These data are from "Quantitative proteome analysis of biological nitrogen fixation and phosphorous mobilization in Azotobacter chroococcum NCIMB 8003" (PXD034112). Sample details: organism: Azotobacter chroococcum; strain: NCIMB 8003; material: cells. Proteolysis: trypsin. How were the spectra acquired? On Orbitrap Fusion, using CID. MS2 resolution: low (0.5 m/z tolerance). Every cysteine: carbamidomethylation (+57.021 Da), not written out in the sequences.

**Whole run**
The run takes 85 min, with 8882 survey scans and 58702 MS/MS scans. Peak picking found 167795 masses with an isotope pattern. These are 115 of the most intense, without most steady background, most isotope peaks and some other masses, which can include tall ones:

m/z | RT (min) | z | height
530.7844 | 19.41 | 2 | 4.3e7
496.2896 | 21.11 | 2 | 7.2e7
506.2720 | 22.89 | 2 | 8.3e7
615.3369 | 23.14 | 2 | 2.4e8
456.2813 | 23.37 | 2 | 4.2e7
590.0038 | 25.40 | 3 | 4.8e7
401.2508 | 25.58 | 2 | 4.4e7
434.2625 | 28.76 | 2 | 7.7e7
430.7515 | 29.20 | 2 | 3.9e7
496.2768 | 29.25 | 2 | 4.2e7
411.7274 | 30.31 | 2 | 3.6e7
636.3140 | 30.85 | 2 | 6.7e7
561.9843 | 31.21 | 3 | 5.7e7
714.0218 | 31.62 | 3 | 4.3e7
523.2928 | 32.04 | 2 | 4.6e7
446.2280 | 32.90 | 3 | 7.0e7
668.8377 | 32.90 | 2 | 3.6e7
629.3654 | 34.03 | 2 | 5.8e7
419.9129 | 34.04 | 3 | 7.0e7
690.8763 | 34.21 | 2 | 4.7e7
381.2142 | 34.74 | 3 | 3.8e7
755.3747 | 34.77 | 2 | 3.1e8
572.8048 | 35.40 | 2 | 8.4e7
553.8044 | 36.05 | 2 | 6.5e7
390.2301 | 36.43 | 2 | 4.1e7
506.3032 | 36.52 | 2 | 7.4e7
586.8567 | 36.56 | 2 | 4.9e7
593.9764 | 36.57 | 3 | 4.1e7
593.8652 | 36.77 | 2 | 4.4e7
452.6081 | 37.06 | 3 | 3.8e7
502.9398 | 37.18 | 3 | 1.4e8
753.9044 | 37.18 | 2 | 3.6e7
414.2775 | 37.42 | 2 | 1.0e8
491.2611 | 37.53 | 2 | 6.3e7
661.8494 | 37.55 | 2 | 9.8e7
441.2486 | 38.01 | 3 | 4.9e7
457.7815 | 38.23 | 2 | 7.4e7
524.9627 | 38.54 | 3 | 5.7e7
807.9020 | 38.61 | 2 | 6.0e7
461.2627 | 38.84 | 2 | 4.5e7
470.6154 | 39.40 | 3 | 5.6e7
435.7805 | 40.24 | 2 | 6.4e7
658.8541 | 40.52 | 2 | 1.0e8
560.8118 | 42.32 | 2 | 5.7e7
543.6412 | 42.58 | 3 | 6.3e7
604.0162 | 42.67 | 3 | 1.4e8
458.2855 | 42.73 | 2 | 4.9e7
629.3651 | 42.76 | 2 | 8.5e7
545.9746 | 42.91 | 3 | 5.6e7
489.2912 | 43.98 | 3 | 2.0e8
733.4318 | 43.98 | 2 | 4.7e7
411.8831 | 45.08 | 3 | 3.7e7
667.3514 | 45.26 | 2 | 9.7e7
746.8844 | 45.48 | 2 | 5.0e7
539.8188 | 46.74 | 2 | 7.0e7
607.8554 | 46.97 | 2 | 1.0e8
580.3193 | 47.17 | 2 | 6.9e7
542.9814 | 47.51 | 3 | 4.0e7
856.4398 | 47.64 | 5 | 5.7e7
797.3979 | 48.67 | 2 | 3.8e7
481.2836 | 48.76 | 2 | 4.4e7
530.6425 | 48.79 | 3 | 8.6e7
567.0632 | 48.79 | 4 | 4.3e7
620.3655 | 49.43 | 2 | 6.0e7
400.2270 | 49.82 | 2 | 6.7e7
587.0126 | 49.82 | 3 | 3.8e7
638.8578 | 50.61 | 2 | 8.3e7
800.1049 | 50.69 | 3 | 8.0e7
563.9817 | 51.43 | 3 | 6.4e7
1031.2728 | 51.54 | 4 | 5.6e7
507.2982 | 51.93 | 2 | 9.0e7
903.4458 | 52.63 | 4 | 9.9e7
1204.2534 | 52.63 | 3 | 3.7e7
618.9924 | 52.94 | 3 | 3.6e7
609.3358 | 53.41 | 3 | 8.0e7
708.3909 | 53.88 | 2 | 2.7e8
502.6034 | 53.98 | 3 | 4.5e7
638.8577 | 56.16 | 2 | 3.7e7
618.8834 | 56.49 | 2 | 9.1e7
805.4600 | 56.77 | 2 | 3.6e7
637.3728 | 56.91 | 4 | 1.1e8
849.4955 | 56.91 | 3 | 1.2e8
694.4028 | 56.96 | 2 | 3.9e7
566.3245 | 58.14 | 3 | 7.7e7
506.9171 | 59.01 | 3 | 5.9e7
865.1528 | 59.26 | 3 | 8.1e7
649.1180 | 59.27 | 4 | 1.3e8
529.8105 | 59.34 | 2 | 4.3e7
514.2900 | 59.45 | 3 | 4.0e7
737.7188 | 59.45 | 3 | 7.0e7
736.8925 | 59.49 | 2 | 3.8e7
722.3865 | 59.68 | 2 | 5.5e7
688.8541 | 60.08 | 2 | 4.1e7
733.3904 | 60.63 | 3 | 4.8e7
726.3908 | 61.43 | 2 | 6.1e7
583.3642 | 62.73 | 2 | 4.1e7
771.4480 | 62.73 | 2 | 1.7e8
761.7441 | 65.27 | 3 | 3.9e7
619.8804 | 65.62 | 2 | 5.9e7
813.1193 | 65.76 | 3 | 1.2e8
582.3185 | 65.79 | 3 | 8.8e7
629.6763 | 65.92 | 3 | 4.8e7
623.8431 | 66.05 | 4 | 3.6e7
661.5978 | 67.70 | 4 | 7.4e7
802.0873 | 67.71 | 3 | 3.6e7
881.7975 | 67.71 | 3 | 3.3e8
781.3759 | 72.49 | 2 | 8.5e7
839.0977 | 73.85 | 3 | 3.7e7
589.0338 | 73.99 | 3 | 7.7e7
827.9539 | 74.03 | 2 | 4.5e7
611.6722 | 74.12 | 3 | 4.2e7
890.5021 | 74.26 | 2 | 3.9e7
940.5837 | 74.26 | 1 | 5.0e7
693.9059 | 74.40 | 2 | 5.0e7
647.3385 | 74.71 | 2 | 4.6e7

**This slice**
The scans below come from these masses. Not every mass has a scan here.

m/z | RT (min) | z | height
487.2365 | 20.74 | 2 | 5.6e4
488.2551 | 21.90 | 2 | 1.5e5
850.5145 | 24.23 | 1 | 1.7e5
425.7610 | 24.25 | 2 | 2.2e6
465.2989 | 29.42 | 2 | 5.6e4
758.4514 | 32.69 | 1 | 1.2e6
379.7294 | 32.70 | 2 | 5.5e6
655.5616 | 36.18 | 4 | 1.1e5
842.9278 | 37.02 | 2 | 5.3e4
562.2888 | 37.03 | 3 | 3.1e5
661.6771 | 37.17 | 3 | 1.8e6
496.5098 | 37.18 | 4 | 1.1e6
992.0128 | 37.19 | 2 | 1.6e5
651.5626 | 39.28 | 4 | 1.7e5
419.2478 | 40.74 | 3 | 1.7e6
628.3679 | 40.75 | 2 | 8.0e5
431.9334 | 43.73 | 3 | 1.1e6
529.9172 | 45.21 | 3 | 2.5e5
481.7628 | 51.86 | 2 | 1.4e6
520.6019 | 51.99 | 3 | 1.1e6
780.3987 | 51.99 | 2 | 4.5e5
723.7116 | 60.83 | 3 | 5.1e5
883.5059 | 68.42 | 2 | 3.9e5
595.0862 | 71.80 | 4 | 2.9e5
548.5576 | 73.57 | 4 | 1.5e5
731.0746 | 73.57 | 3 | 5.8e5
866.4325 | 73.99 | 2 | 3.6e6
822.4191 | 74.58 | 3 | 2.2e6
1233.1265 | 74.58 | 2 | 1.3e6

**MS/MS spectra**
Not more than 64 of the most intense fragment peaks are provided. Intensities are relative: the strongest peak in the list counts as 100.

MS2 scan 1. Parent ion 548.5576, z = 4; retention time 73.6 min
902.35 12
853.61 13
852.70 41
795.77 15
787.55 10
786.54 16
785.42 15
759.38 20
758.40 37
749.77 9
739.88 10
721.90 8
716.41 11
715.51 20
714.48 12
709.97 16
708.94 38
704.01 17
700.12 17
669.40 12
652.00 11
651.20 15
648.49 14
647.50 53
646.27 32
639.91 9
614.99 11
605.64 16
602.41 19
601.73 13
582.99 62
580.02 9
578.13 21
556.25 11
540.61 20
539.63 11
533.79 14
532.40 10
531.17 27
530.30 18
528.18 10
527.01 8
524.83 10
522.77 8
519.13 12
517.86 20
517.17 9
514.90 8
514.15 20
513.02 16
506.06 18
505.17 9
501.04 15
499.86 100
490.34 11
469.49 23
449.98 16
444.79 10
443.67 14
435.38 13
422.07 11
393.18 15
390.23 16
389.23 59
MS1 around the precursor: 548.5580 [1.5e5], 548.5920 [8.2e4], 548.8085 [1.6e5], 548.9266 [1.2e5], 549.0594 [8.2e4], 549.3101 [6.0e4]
Peak annotations:
389.23 y3
602.41 y6
582.99 y11(2+)
647.50 y12(2+)
704.01 y13(2+)
714.48 b6
785.42 b7
449.98 b8(2+)
580.02 b10(2+)
721.90 b13(2+)
852.70 b16(2+)
390.23 y3 iso1
Candidate sequences:
1. KLDEEVALEMVKGFGGVITR	very strong

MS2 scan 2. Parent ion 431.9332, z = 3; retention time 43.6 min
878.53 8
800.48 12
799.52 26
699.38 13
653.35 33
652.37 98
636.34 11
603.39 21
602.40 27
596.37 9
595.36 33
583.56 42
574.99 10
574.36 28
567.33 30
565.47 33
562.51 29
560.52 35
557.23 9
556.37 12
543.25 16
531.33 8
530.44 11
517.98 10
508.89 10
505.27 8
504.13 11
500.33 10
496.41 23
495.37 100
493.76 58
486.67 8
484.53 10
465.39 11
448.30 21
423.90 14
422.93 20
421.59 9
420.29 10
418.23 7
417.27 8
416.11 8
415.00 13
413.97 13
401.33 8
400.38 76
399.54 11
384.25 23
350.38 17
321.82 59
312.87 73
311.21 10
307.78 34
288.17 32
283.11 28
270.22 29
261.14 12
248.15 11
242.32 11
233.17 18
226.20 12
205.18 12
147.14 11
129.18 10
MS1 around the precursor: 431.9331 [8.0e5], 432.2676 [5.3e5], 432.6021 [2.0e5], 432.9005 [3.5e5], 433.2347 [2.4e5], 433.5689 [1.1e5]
Peak annotations:
147.14 y1
448.30 y4
595.36 y5
652.37 y6
799.52 y7
400.38 y7(2+)
270.22 b2
495.37 b4
248.15 b4(2+)
321.82 b5(2+)
699.38 b6
350.38 b6(2+)
517.98 b9(2+)
574.36 b10(2+)
312.87 b5-18(2+)
465.39 b8-18(2+)
508.89 b9-18(2+)
565.47 b10-18(2+)
129.18 a1
496.41 b4 iso1
596.37 y5 iso1
653.35 y6 iso1
800.48 y7 iso1
Candidate sequences:
1. RLPKFGFTSLK	very strong

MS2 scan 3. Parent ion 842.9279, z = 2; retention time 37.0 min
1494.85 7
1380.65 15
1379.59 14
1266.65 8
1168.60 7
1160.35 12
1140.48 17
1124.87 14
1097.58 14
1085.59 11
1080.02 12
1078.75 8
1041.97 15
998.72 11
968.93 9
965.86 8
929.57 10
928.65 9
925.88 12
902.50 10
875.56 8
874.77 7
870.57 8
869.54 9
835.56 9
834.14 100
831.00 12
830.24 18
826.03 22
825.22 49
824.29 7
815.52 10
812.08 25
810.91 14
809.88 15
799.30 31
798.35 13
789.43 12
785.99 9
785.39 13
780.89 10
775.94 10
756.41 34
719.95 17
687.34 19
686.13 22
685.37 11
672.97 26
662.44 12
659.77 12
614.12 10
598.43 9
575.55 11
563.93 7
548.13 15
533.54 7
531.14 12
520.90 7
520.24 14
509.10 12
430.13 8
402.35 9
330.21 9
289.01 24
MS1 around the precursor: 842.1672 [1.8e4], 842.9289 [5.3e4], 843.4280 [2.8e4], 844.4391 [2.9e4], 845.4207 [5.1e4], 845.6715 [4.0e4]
Peak annotations:
289.01 y2
548.13 y5
756.41 y7
869.54 y8
520.24 y10(2+)
430.13 b4
531.14 b5
929.57 b9
686.13 b7-17
798.35 b8-18
799.30 b8-17
1379.59 b14-17
685.37 y6 or b7-18
834.14 precursor-18(2+)
1380.65 b14-17 iso1
Candidate sequences:
1. QLTSTDGLIAHSGDNR	very strong

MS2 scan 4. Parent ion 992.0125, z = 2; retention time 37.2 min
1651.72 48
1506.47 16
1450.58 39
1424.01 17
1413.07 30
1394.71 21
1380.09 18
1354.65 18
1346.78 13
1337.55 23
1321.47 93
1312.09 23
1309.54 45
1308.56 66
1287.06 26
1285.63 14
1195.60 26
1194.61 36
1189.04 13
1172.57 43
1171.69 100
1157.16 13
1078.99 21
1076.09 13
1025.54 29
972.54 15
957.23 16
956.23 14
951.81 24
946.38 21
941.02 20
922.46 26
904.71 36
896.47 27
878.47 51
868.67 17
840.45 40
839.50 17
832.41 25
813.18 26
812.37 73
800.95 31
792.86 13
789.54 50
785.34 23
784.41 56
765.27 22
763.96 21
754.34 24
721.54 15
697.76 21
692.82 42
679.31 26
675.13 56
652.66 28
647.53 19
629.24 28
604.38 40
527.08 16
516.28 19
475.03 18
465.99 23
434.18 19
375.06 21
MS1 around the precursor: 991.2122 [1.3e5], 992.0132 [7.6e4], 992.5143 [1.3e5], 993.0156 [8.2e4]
Peak annotations:
629.24 y5
789.54 y6
1171.69 y10
1308.56 y11
1450.58 y13
434.18 b4
604.38 b6
675.13 b7
812.37 b8
1194.61 b12
1354.65 b13
516.28 b5-17
1337.55 b13-17
784.41 a8
813.18 b8 iso1
1172.57 y10 iso1
1195.60 b12 iso1
1309.54 y11 iso1
Candidate sequences:
1. AAQYVAAHPGEVCPAKWK	strong

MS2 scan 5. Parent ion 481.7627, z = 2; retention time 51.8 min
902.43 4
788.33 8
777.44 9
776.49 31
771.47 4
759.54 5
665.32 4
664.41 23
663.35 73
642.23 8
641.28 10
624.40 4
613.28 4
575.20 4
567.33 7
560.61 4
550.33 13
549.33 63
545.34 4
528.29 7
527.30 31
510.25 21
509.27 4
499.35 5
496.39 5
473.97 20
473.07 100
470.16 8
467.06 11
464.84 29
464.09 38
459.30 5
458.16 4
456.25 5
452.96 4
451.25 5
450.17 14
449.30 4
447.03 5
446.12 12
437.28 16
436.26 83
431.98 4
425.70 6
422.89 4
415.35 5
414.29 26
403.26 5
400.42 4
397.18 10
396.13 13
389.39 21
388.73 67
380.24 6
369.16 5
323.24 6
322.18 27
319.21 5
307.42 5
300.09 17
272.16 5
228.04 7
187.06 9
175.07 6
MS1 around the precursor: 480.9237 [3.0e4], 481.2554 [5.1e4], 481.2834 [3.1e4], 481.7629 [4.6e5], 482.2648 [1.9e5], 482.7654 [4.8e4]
Peak annotations:
175.07 y1
322.18 y2
436.26 y3
549.33 y4
663.35 y5
776.49 y6
388.73 y6(2+)
187.06 b2
300.09 b3
414.29 b4
527.30 b5
641.28 b6
788.33 b7
396.13 b4-18
509.27 b5-18
510.25 b5-17
624.40 b6-17
771.47 b7-17
272.16 a3
473.07 precursor-18(2+)
415.35 b4 iso1
437.28 y3 iso1
528.29 b5 iso1
550.33 y4 iso1
664.41 y5 iso1
777.44 y6 iso1
Candidate sequences:
1. ADLNLNFR	very strong

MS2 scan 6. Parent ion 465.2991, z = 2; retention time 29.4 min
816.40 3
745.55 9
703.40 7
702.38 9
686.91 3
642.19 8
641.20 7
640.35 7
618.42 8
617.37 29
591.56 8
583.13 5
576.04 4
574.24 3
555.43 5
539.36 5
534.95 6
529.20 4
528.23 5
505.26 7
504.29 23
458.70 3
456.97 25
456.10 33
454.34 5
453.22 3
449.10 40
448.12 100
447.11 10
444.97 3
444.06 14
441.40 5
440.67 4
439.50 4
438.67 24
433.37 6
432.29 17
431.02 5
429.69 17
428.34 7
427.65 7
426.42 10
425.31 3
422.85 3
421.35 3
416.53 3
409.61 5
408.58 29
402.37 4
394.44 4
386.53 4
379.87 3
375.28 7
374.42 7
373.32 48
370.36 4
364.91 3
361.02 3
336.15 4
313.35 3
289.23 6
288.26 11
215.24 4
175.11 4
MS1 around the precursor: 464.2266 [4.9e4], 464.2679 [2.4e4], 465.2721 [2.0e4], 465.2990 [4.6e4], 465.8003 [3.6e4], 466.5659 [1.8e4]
Peak annotations:
175.11 y1
288.26 y2
375.28 y3
504.29 y4
617.37 y5
745.55 y6
373.32 y6(2+)
313.35 b3
426.42 b4
555.43 b5
456.10 precursor-18(2+)
505.26 y4 iso1
618.42 y5 iso1
Candidate sequences:
1. LAKLESIR	very strong

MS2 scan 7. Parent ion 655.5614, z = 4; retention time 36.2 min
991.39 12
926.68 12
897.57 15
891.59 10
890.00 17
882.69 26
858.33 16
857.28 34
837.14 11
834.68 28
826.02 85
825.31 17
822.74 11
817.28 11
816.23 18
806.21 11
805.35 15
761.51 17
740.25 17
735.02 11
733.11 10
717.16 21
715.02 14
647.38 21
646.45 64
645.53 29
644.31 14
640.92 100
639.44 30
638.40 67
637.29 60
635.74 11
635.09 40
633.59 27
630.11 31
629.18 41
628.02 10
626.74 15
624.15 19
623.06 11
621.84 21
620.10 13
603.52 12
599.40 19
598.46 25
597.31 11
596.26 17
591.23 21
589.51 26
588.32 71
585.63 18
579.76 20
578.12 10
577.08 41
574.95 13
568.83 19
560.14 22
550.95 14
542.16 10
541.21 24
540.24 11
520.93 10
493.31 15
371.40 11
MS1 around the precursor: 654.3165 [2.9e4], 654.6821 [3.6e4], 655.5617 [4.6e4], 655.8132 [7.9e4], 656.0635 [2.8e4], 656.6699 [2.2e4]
Peak annotations:
588.32 y6
857.28 b8
629.18 b12(2+)
761.51 b14(2+)
637.29 b6-18
825.31 y15(2+) or b23(3+)
589.51 y6 iso1
858.33 b8 iso1
Candidate sequences:
1. HQNM(ox)AGSDIGDNHKEYFAGEAALK	strong

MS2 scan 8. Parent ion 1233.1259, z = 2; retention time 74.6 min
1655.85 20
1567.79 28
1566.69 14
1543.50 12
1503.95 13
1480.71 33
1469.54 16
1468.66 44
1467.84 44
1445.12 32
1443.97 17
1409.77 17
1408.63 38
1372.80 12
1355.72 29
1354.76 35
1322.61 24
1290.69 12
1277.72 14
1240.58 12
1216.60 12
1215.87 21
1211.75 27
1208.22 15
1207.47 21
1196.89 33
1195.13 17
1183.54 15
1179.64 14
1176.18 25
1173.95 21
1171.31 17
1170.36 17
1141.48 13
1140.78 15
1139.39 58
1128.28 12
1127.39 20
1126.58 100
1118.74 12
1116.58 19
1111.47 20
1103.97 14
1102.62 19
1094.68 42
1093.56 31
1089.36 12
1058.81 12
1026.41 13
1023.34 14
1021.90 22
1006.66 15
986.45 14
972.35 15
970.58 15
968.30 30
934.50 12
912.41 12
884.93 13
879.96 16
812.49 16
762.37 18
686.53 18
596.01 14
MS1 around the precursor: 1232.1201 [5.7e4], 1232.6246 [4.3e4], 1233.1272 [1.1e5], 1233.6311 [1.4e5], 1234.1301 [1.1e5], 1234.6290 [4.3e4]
Peak annotations:
912.41 y8
1139.39 y10
1240.58 y11
1354.76 y12
1467.84 y13
1566.69 y14
1111.47 b10
1093.56 b10-18
1094.68 b10-17
1207.47 b11-18
970.58 a9
1355.72 y12 iso1
1468.66 y13 iso1
Candidate sequences:
1. LTPENWSAVINTNLNGMFNTTK	strong

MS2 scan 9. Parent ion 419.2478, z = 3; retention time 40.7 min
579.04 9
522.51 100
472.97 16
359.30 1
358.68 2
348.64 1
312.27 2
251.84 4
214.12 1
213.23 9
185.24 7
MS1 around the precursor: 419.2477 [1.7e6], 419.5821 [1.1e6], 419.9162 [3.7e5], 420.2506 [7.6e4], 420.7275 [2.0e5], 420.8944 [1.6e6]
Peak annotations:
251.84 y4(2+)
358.68 y6(2+)
472.97 y8(2+)
522.51 y9(2+)
579.04 y10(2+)
213.23 b2
312.27 b3
185.24 a2
Candidate sequences:
1. VLVLDVDNRGR	very strong

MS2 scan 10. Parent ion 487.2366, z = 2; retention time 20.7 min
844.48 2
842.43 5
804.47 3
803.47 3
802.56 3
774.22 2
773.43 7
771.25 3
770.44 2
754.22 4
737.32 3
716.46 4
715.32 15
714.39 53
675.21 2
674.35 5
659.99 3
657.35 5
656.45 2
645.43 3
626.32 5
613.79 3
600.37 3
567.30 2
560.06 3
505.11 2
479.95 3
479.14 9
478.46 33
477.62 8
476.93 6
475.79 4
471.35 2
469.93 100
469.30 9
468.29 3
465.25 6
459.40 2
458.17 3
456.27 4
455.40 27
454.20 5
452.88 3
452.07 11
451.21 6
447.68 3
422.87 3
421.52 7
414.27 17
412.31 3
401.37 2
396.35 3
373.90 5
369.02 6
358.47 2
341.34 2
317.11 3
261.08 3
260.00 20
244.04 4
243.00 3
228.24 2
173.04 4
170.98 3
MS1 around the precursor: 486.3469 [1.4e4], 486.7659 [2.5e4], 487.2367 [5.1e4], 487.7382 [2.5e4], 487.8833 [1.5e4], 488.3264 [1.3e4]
Peak annotations:
414.27 y4
600.37 y6
714.39 y8
842.43 y9
260.00 b2
317.11 b3
468.29 y5-17
478.46 precursor-18(2+)
479.14 precursor-17(2+)
715.32 y8 iso1
Candidate sequences:
1. MQGGDAPARA	very strong

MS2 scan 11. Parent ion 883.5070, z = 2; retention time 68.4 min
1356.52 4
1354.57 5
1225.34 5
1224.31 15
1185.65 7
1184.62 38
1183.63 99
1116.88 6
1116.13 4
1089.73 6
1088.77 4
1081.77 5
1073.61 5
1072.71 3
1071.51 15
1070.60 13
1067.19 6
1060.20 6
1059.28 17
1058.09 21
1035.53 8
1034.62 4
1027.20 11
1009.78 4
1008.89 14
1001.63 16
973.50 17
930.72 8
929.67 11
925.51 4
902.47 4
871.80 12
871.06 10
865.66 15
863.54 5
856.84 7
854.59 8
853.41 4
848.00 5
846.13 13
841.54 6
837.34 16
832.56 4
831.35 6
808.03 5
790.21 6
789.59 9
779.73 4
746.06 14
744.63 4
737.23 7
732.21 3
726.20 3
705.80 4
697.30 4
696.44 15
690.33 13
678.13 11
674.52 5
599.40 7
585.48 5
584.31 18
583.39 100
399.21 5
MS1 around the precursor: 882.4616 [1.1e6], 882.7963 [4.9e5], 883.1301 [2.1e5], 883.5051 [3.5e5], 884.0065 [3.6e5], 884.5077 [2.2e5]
Peak annotations:
583.39 y6
696.44 y7
599.40 b5
841.54 b7
1070.60 b9
1183.63 b10
746.06 b13(2+)
789.59 b14(2+)
846.13 b15(2+)
584.31 y6 iso1
697.30 y7 iso1
1184.62 b10 iso1
Candidate sequences:
1. RQQSVELTQLPPISIG	strong

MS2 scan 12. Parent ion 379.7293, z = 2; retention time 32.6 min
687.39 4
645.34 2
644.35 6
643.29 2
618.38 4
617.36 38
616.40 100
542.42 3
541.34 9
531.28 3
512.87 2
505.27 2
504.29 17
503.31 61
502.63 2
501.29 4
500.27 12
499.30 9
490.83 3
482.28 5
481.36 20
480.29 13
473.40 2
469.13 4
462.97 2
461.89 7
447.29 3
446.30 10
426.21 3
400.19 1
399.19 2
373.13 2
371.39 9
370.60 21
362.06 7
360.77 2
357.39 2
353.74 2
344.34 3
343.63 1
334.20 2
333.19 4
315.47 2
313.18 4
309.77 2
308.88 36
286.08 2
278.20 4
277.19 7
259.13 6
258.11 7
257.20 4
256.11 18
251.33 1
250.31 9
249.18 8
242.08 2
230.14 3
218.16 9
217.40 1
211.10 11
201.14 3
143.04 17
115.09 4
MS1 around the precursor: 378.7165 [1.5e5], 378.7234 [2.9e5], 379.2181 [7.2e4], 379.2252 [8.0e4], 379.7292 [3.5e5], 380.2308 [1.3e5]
Peak annotations:
218.16 y2
333.19 y3
446.30 y4
503.31 y5
616.40 y6
308.88 y6(2+)
687.39 y7
344.34 y7(2+)
143.04 b2
256.11 b3
313.18 b4
426.21 b5
541.34 b6
201.14 y2-17
115.09 a2
370.60 precursor-18(2+)
447.29 y4 iso1
504.29 y5 iso1
542.42 b6 iso1
617.36 y6 iso1
Candidate sequences:
1. AALGLDAK	very strong

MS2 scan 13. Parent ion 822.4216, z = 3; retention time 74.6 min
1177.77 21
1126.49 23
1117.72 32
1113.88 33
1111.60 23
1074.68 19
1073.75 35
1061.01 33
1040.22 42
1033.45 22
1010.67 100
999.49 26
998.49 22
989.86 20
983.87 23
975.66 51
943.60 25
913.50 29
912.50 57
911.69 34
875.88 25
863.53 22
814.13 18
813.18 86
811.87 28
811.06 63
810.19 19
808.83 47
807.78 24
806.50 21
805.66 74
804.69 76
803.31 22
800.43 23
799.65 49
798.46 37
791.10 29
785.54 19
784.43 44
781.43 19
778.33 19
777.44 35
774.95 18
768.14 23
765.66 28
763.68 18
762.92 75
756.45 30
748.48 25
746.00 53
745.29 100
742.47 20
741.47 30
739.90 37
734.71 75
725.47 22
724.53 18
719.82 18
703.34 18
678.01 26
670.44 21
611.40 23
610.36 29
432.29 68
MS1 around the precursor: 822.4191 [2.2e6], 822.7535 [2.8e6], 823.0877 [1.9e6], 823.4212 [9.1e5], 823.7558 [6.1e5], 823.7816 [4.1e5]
Peak annotations:
610.36 y5
798.46 y7
912.50 y8
678.01 y12(2+)
734.71 y13(2+)
1126.49 y20(2+)
998.49 b9
1111.60 b10
777.44 b14(2+)
781.43 y7-17
741.47 y6 or b6
913.50 y8 iso1
Candidate sequences:
1. LTPENWSAVINTNLNGMFNTTK	strong

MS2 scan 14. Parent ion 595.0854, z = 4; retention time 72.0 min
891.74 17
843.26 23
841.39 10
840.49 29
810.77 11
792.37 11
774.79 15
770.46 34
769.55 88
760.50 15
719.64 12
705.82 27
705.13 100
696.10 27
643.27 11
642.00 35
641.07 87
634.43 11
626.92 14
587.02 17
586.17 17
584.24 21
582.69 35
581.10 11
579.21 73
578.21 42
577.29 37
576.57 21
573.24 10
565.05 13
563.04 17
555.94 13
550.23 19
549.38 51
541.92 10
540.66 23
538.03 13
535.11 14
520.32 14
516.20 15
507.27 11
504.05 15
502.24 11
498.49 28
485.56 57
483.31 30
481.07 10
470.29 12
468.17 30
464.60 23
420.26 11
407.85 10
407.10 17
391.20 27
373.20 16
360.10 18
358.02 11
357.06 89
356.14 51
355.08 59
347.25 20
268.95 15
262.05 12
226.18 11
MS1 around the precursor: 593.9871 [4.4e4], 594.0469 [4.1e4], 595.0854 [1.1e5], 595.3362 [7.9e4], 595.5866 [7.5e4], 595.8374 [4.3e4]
Peak annotations:
373.20 y3
498.49 y8(2+)
641.07 y11(2+)
705.13 y12(2+)
769.55 y13(2+)
843.26 y14(2+)
891.74 y15(2+)
226.18 b2
355.08 b3
483.31 b4
347.25 b6(2+)
840.49 b7
485.56 b8(2+)
549.38 b9(2+)
634.43 b11(2+)
841.39 b7 iso1
Candidate sequences:
1. KPEQLPFEQVADSIREHLLK	very strong

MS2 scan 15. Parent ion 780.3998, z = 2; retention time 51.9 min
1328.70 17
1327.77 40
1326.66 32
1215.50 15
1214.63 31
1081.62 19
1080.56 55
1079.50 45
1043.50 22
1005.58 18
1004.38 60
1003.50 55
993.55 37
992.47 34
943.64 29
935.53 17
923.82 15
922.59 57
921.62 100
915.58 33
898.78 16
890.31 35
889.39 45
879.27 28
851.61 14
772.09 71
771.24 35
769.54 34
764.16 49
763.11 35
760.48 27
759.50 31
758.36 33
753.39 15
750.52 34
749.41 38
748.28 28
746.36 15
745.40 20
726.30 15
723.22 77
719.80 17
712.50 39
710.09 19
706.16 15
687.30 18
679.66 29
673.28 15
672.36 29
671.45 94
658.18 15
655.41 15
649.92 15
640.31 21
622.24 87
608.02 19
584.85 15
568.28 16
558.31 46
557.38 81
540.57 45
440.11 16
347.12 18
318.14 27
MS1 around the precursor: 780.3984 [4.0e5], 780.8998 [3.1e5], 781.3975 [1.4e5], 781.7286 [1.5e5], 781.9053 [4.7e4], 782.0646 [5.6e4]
Peak annotations:
347.12 y3
557.38 y5
671.45 y6
921.62 y8
992.47 y9
1079.50 y10
540.57 y10(2+)
679.66 y12(2+)
723.22 y13(2+)
318.14 b3
568.28 b5
889.39 b8
1003.50 b9
1326.66 b12
748.28 a7
771.24 precursor-18(2+)
672.36 y6 iso1
922.59 y8 iso1
Candidate sequences:
1. DSDYSAHLNPLLSK	very strong

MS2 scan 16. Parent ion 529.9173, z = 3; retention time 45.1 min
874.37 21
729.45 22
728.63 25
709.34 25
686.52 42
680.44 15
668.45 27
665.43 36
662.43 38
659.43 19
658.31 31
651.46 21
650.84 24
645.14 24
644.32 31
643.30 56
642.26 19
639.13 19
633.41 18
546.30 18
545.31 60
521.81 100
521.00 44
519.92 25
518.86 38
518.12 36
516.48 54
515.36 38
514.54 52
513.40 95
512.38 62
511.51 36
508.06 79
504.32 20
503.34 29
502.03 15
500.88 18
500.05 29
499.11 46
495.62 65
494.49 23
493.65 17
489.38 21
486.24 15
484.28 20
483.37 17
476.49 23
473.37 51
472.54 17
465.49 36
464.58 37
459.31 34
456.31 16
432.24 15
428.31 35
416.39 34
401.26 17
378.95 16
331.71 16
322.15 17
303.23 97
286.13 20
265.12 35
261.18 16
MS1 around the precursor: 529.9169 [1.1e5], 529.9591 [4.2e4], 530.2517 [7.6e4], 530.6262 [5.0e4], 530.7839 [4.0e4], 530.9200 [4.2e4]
Peak annotations:
303.23 y2
432.24 y3
378.95 y6(2+)
473.37 b9(2+)
286.13 b6(2+) or y2-17
643.30 y5 or b12(2+)
Candidate sequences:
1. MGGMHGFNLNPEQR	moderate

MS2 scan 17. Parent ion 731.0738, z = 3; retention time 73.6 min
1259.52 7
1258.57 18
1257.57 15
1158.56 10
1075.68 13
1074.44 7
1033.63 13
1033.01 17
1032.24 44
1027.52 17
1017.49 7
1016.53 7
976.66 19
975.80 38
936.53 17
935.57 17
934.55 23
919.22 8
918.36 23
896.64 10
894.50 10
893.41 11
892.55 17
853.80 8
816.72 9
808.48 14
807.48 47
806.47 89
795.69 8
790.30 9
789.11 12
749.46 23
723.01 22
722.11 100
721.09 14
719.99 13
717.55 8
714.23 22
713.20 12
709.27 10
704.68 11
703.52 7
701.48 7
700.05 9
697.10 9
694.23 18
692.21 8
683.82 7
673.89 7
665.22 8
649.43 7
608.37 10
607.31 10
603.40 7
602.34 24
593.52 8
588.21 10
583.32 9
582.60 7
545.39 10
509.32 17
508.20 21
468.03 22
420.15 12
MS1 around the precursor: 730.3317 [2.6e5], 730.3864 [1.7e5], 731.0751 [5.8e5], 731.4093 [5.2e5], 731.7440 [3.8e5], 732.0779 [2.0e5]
Same neutral mass as scan 1, at another charge and at about the same time. The peaks in common include that scan's b13(2+), y6 and y11(2+).
Peak annotations:
545.39 y5
602.34 y6
749.46 y7
806.47 y8
934.55 y9
1033.63 y10
583.32 y11(2+)
789.11 y15(2+)
853.80 y16(2+)
975.80 y18(2+)
1032.24 y19(2+)
1027.52 b9
1158.56 b10
1257.57 b11
722.11 b13(2+)
795.69 b14(2+)
1016.53 y10-17
603.40 y6 iso1
807.48 y8 iso1
935.57 y9 iso1
Candidate sequences:
1. KLDEEVALEMVKGFGGVITR	very strong

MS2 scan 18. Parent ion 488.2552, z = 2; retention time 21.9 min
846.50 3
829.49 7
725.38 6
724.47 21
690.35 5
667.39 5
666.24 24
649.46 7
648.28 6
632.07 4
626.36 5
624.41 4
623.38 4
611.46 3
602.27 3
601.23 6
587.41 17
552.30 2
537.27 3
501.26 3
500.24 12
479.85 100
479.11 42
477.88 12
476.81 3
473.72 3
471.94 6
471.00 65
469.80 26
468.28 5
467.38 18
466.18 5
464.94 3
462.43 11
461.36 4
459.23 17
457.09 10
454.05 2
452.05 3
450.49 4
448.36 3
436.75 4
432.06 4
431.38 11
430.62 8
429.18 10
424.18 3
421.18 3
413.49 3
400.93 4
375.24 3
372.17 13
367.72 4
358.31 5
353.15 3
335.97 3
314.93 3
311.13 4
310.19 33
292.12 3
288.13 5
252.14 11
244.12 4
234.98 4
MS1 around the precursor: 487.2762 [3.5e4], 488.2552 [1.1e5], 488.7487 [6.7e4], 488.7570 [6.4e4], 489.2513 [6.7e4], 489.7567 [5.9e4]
Peak annotations:
310.19 y2
552.30 y4
623.38 y5
724.47 y6
431.38 y7(2+)
252.14 b2
353.15 b3
424.18 b4
537.27 b5
666.24 b6
829.49 b7
648.28 b6-18
479.11 precursor-18(2+)
667.39 b6 iso1
725.38 y6 iso1
Candidate sequences:
1. NHTALEYK	very strong

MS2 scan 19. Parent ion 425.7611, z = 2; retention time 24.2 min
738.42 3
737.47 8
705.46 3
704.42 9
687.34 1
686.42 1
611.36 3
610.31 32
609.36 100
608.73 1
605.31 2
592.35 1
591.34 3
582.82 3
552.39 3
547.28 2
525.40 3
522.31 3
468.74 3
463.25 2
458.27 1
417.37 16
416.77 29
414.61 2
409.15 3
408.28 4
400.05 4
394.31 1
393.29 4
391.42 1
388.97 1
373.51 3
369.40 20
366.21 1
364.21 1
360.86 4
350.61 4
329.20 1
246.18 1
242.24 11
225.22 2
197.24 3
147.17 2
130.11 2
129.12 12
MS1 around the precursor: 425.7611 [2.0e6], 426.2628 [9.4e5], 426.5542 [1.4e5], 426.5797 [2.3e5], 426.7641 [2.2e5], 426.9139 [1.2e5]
Peak annotations:
147.17 y1
246.18 y2
393.29 y3
522.31 y4
609.36 y5
737.47 y6
369.40 y6(2+)
242.24 b2
458.27 b4
704.42 b6
129.12 y1-18
591.34 y5-18
416.77 precursor-18(2+)
394.31 y3 iso1
610.31 y5 iso1
705.46 b6 iso1
738.42 y6 iso1
Candidate sequences:
1. LKSEFVK	very strong

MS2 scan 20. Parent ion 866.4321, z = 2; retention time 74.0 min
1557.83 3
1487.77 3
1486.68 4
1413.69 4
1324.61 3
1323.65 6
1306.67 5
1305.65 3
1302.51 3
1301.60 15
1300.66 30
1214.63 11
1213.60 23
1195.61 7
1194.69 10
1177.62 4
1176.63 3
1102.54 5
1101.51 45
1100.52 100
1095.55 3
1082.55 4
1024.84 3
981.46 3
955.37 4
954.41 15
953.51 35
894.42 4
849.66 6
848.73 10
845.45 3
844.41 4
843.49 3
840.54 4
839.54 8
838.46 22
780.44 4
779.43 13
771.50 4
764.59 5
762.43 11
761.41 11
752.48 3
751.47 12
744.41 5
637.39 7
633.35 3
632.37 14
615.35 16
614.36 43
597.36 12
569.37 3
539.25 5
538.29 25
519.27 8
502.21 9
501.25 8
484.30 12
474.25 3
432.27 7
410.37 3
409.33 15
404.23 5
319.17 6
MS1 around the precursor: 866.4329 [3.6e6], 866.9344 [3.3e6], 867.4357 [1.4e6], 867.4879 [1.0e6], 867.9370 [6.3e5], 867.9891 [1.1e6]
Peak annotations:
409.33 y3
538.29 y4
637.39 y5
751.47 y6
838.46 y7
953.51 y8
1100.52 y9
1213.60 y10
1300.66 y11
1413.69 y12
764.59 y13(2+)
319.17 b3
432.27 b4
519.27 b5
632.37 b6
779.43 b7
894.42 b8
981.46 b9
1095.55 b10
1194.69 b11
1323.65 b12
1486.68 b13
1557.83 b14
1082.55 y9-18
501.25 b5-18
502.21 b5-17
614.36 b6-18
761.41 b7-18
1176.63 b11-18
1177.62 b11-17
1305.65 b12-18
1306.67 b12-17
404.23 a4
410.37 y3 iso1
539.25 y4 iso1
633.35 b6 iso1
752.48 y6 iso1
780.44 b7 iso1
839.54 y7 iso1
954.41 y8 iso1
1101.51 y9 iso1
1214.63 y10 iso1
1301.60 y11 iso1
1324.61 b12 iso1
1487.77 b13 iso1
Candidate sequences:
1. GFNLSIFDSNVEYAR	very strong

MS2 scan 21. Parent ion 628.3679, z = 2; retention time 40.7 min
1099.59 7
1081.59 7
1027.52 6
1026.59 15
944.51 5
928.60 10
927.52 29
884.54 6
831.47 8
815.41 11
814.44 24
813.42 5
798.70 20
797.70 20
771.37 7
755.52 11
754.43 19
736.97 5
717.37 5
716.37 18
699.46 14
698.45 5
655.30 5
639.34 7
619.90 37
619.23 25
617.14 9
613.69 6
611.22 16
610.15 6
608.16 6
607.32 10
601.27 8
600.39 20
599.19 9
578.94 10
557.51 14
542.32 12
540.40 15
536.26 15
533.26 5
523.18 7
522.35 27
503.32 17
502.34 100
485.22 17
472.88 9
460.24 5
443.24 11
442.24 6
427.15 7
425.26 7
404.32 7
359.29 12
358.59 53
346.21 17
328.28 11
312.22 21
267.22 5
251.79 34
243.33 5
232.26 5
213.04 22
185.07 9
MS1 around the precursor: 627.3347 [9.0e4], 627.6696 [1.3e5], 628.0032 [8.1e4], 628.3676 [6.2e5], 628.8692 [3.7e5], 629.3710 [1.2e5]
The same neutral mass as scan 9, at another charge and at about the same time. The peaks in common include that scan's b2, b3, y6(2+), y8(2+) and y10(2+).
Peak annotations:
232.26 y2
502.34 y4
716.37 y6
358.59 y6(2+)
831.47 y7
944.51 y8
472.88 y8(2+)
578.94 y10(2+)
213.04 b2
312.22 b3
425.26 b4
540.40 b5
639.34 b6
754.43 b7
1081.59 b10
485.22 y4-17
698.45 y6-18
813.42 y7-18
185.07 a2
522.35 b5-18 or y9(2+)
619.23 precursor-18(2+)
503.32 y4 iso1
717.37 y6 iso1
755.52 b7 iso1
Candidate sequences:
1. VLVLDVDNRGR	very strong

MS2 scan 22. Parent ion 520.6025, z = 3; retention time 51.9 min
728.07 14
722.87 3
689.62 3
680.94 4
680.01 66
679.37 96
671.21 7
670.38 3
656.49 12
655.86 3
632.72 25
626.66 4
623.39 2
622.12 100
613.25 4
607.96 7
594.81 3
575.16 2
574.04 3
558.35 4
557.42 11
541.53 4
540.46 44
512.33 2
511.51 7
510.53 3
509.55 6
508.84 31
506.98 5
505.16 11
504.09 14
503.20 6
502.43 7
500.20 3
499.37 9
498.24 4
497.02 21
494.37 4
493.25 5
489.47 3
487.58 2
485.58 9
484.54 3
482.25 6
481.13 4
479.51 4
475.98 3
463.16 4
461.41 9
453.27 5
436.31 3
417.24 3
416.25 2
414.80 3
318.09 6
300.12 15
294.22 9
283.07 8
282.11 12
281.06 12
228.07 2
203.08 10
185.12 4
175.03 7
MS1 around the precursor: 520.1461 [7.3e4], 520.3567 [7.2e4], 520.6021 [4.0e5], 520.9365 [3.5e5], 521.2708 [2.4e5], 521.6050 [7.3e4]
Same neutral mass as scan 15, at another charge and at about the same time. The peaks in common include scan 15's b3, y5, y10(2+) and y12(2+).
Peak annotations:
557.42 y5
461.41 y8(2+)
497.02 y9(2+)
540.46 y10(2+)
622.12 y11(2+)
679.37 y12(2+)
203.08 b2
318.09 b3
481.13 b4
300.12 b3-18
558.35 y5 iso1
Candidate sequences:
1. DSDYSAHLNPLLSK	very strong

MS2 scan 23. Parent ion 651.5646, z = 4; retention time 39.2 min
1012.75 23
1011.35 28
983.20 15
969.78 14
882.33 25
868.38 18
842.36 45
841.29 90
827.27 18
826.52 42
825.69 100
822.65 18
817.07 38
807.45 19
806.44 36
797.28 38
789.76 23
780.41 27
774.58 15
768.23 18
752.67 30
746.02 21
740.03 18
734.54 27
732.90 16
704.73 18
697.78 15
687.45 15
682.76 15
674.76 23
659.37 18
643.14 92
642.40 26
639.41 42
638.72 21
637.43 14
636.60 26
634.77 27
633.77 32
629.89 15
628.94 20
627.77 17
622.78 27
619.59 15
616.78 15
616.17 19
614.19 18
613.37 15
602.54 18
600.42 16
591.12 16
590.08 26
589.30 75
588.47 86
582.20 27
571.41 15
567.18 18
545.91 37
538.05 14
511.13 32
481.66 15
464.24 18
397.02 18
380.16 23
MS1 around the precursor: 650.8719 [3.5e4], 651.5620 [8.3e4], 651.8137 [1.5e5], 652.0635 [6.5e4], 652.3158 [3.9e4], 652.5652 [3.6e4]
Peak annotations:
659.37 y7
806.44 y8
797.28 y14(2+)
825.69 y15(2+)
983.20 y18(2+)
380.16 b3
511.13 b4
582.20 b5
841.29 b8
1011.35 b10
545.91 b15(3+)
588.47 y16(3+) or y6
807.45 y8 iso1
842.36 b8 iso1
Candidate sequences:
1. HQNMAGSDIGDNHKEYFAGEAALK	very strong

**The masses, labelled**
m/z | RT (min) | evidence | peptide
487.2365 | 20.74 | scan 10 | MQGGDAPARA
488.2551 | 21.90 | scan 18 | NHTALEYK
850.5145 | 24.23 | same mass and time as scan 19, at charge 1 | LKSEFVK
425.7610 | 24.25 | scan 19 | LKSEFVK
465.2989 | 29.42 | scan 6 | LAKLESIR
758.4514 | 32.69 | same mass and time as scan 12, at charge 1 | AALGLDAK
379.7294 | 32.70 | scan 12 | AALGLDAK
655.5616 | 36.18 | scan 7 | HQNM(ox)AGSDIGDNHKEYFAGEAALK
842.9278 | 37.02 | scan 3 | QLTSTDGLIAHSGDNR
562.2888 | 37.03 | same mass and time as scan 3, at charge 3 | QLTSTDGLIAHSGDNR
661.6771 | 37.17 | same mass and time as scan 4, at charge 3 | AAQYVAAHPGEVCPAKWK
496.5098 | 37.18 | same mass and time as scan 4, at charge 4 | AAQYVAAHPGEVCPAKWK
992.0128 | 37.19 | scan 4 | AAQYVAAHPGEVCPAKWK
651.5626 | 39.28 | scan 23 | HQNMAGSDIGDNHKEYFAGEAALK
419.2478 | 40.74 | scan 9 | VLVLDVDNRGR
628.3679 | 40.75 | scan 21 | VLVLDVDNRGR
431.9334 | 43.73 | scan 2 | RLPKFGFTSLK
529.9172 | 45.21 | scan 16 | MGGMHGFNLNPEQR (uncertain)
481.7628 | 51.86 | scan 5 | ADLNLNFR
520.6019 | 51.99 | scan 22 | DSDYSAHLNPLLSK
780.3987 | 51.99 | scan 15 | DSDYSAHLNPLLSK
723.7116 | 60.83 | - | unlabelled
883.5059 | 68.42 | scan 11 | RQQSVELTQLPPISIG
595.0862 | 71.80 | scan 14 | KPEQLPFEQVADSIREHLLK
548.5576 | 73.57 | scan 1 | KLDEEVALEMVKGFGGVITR
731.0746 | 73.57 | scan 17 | KLDEEVALEMVKGFGGVITR
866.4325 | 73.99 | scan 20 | GFNLSIFDSNVEYAR
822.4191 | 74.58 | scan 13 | LTPENWSAVINTNLNGMFNTTK
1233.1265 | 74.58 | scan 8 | LTPENWSAVINTNLNGMFNTTK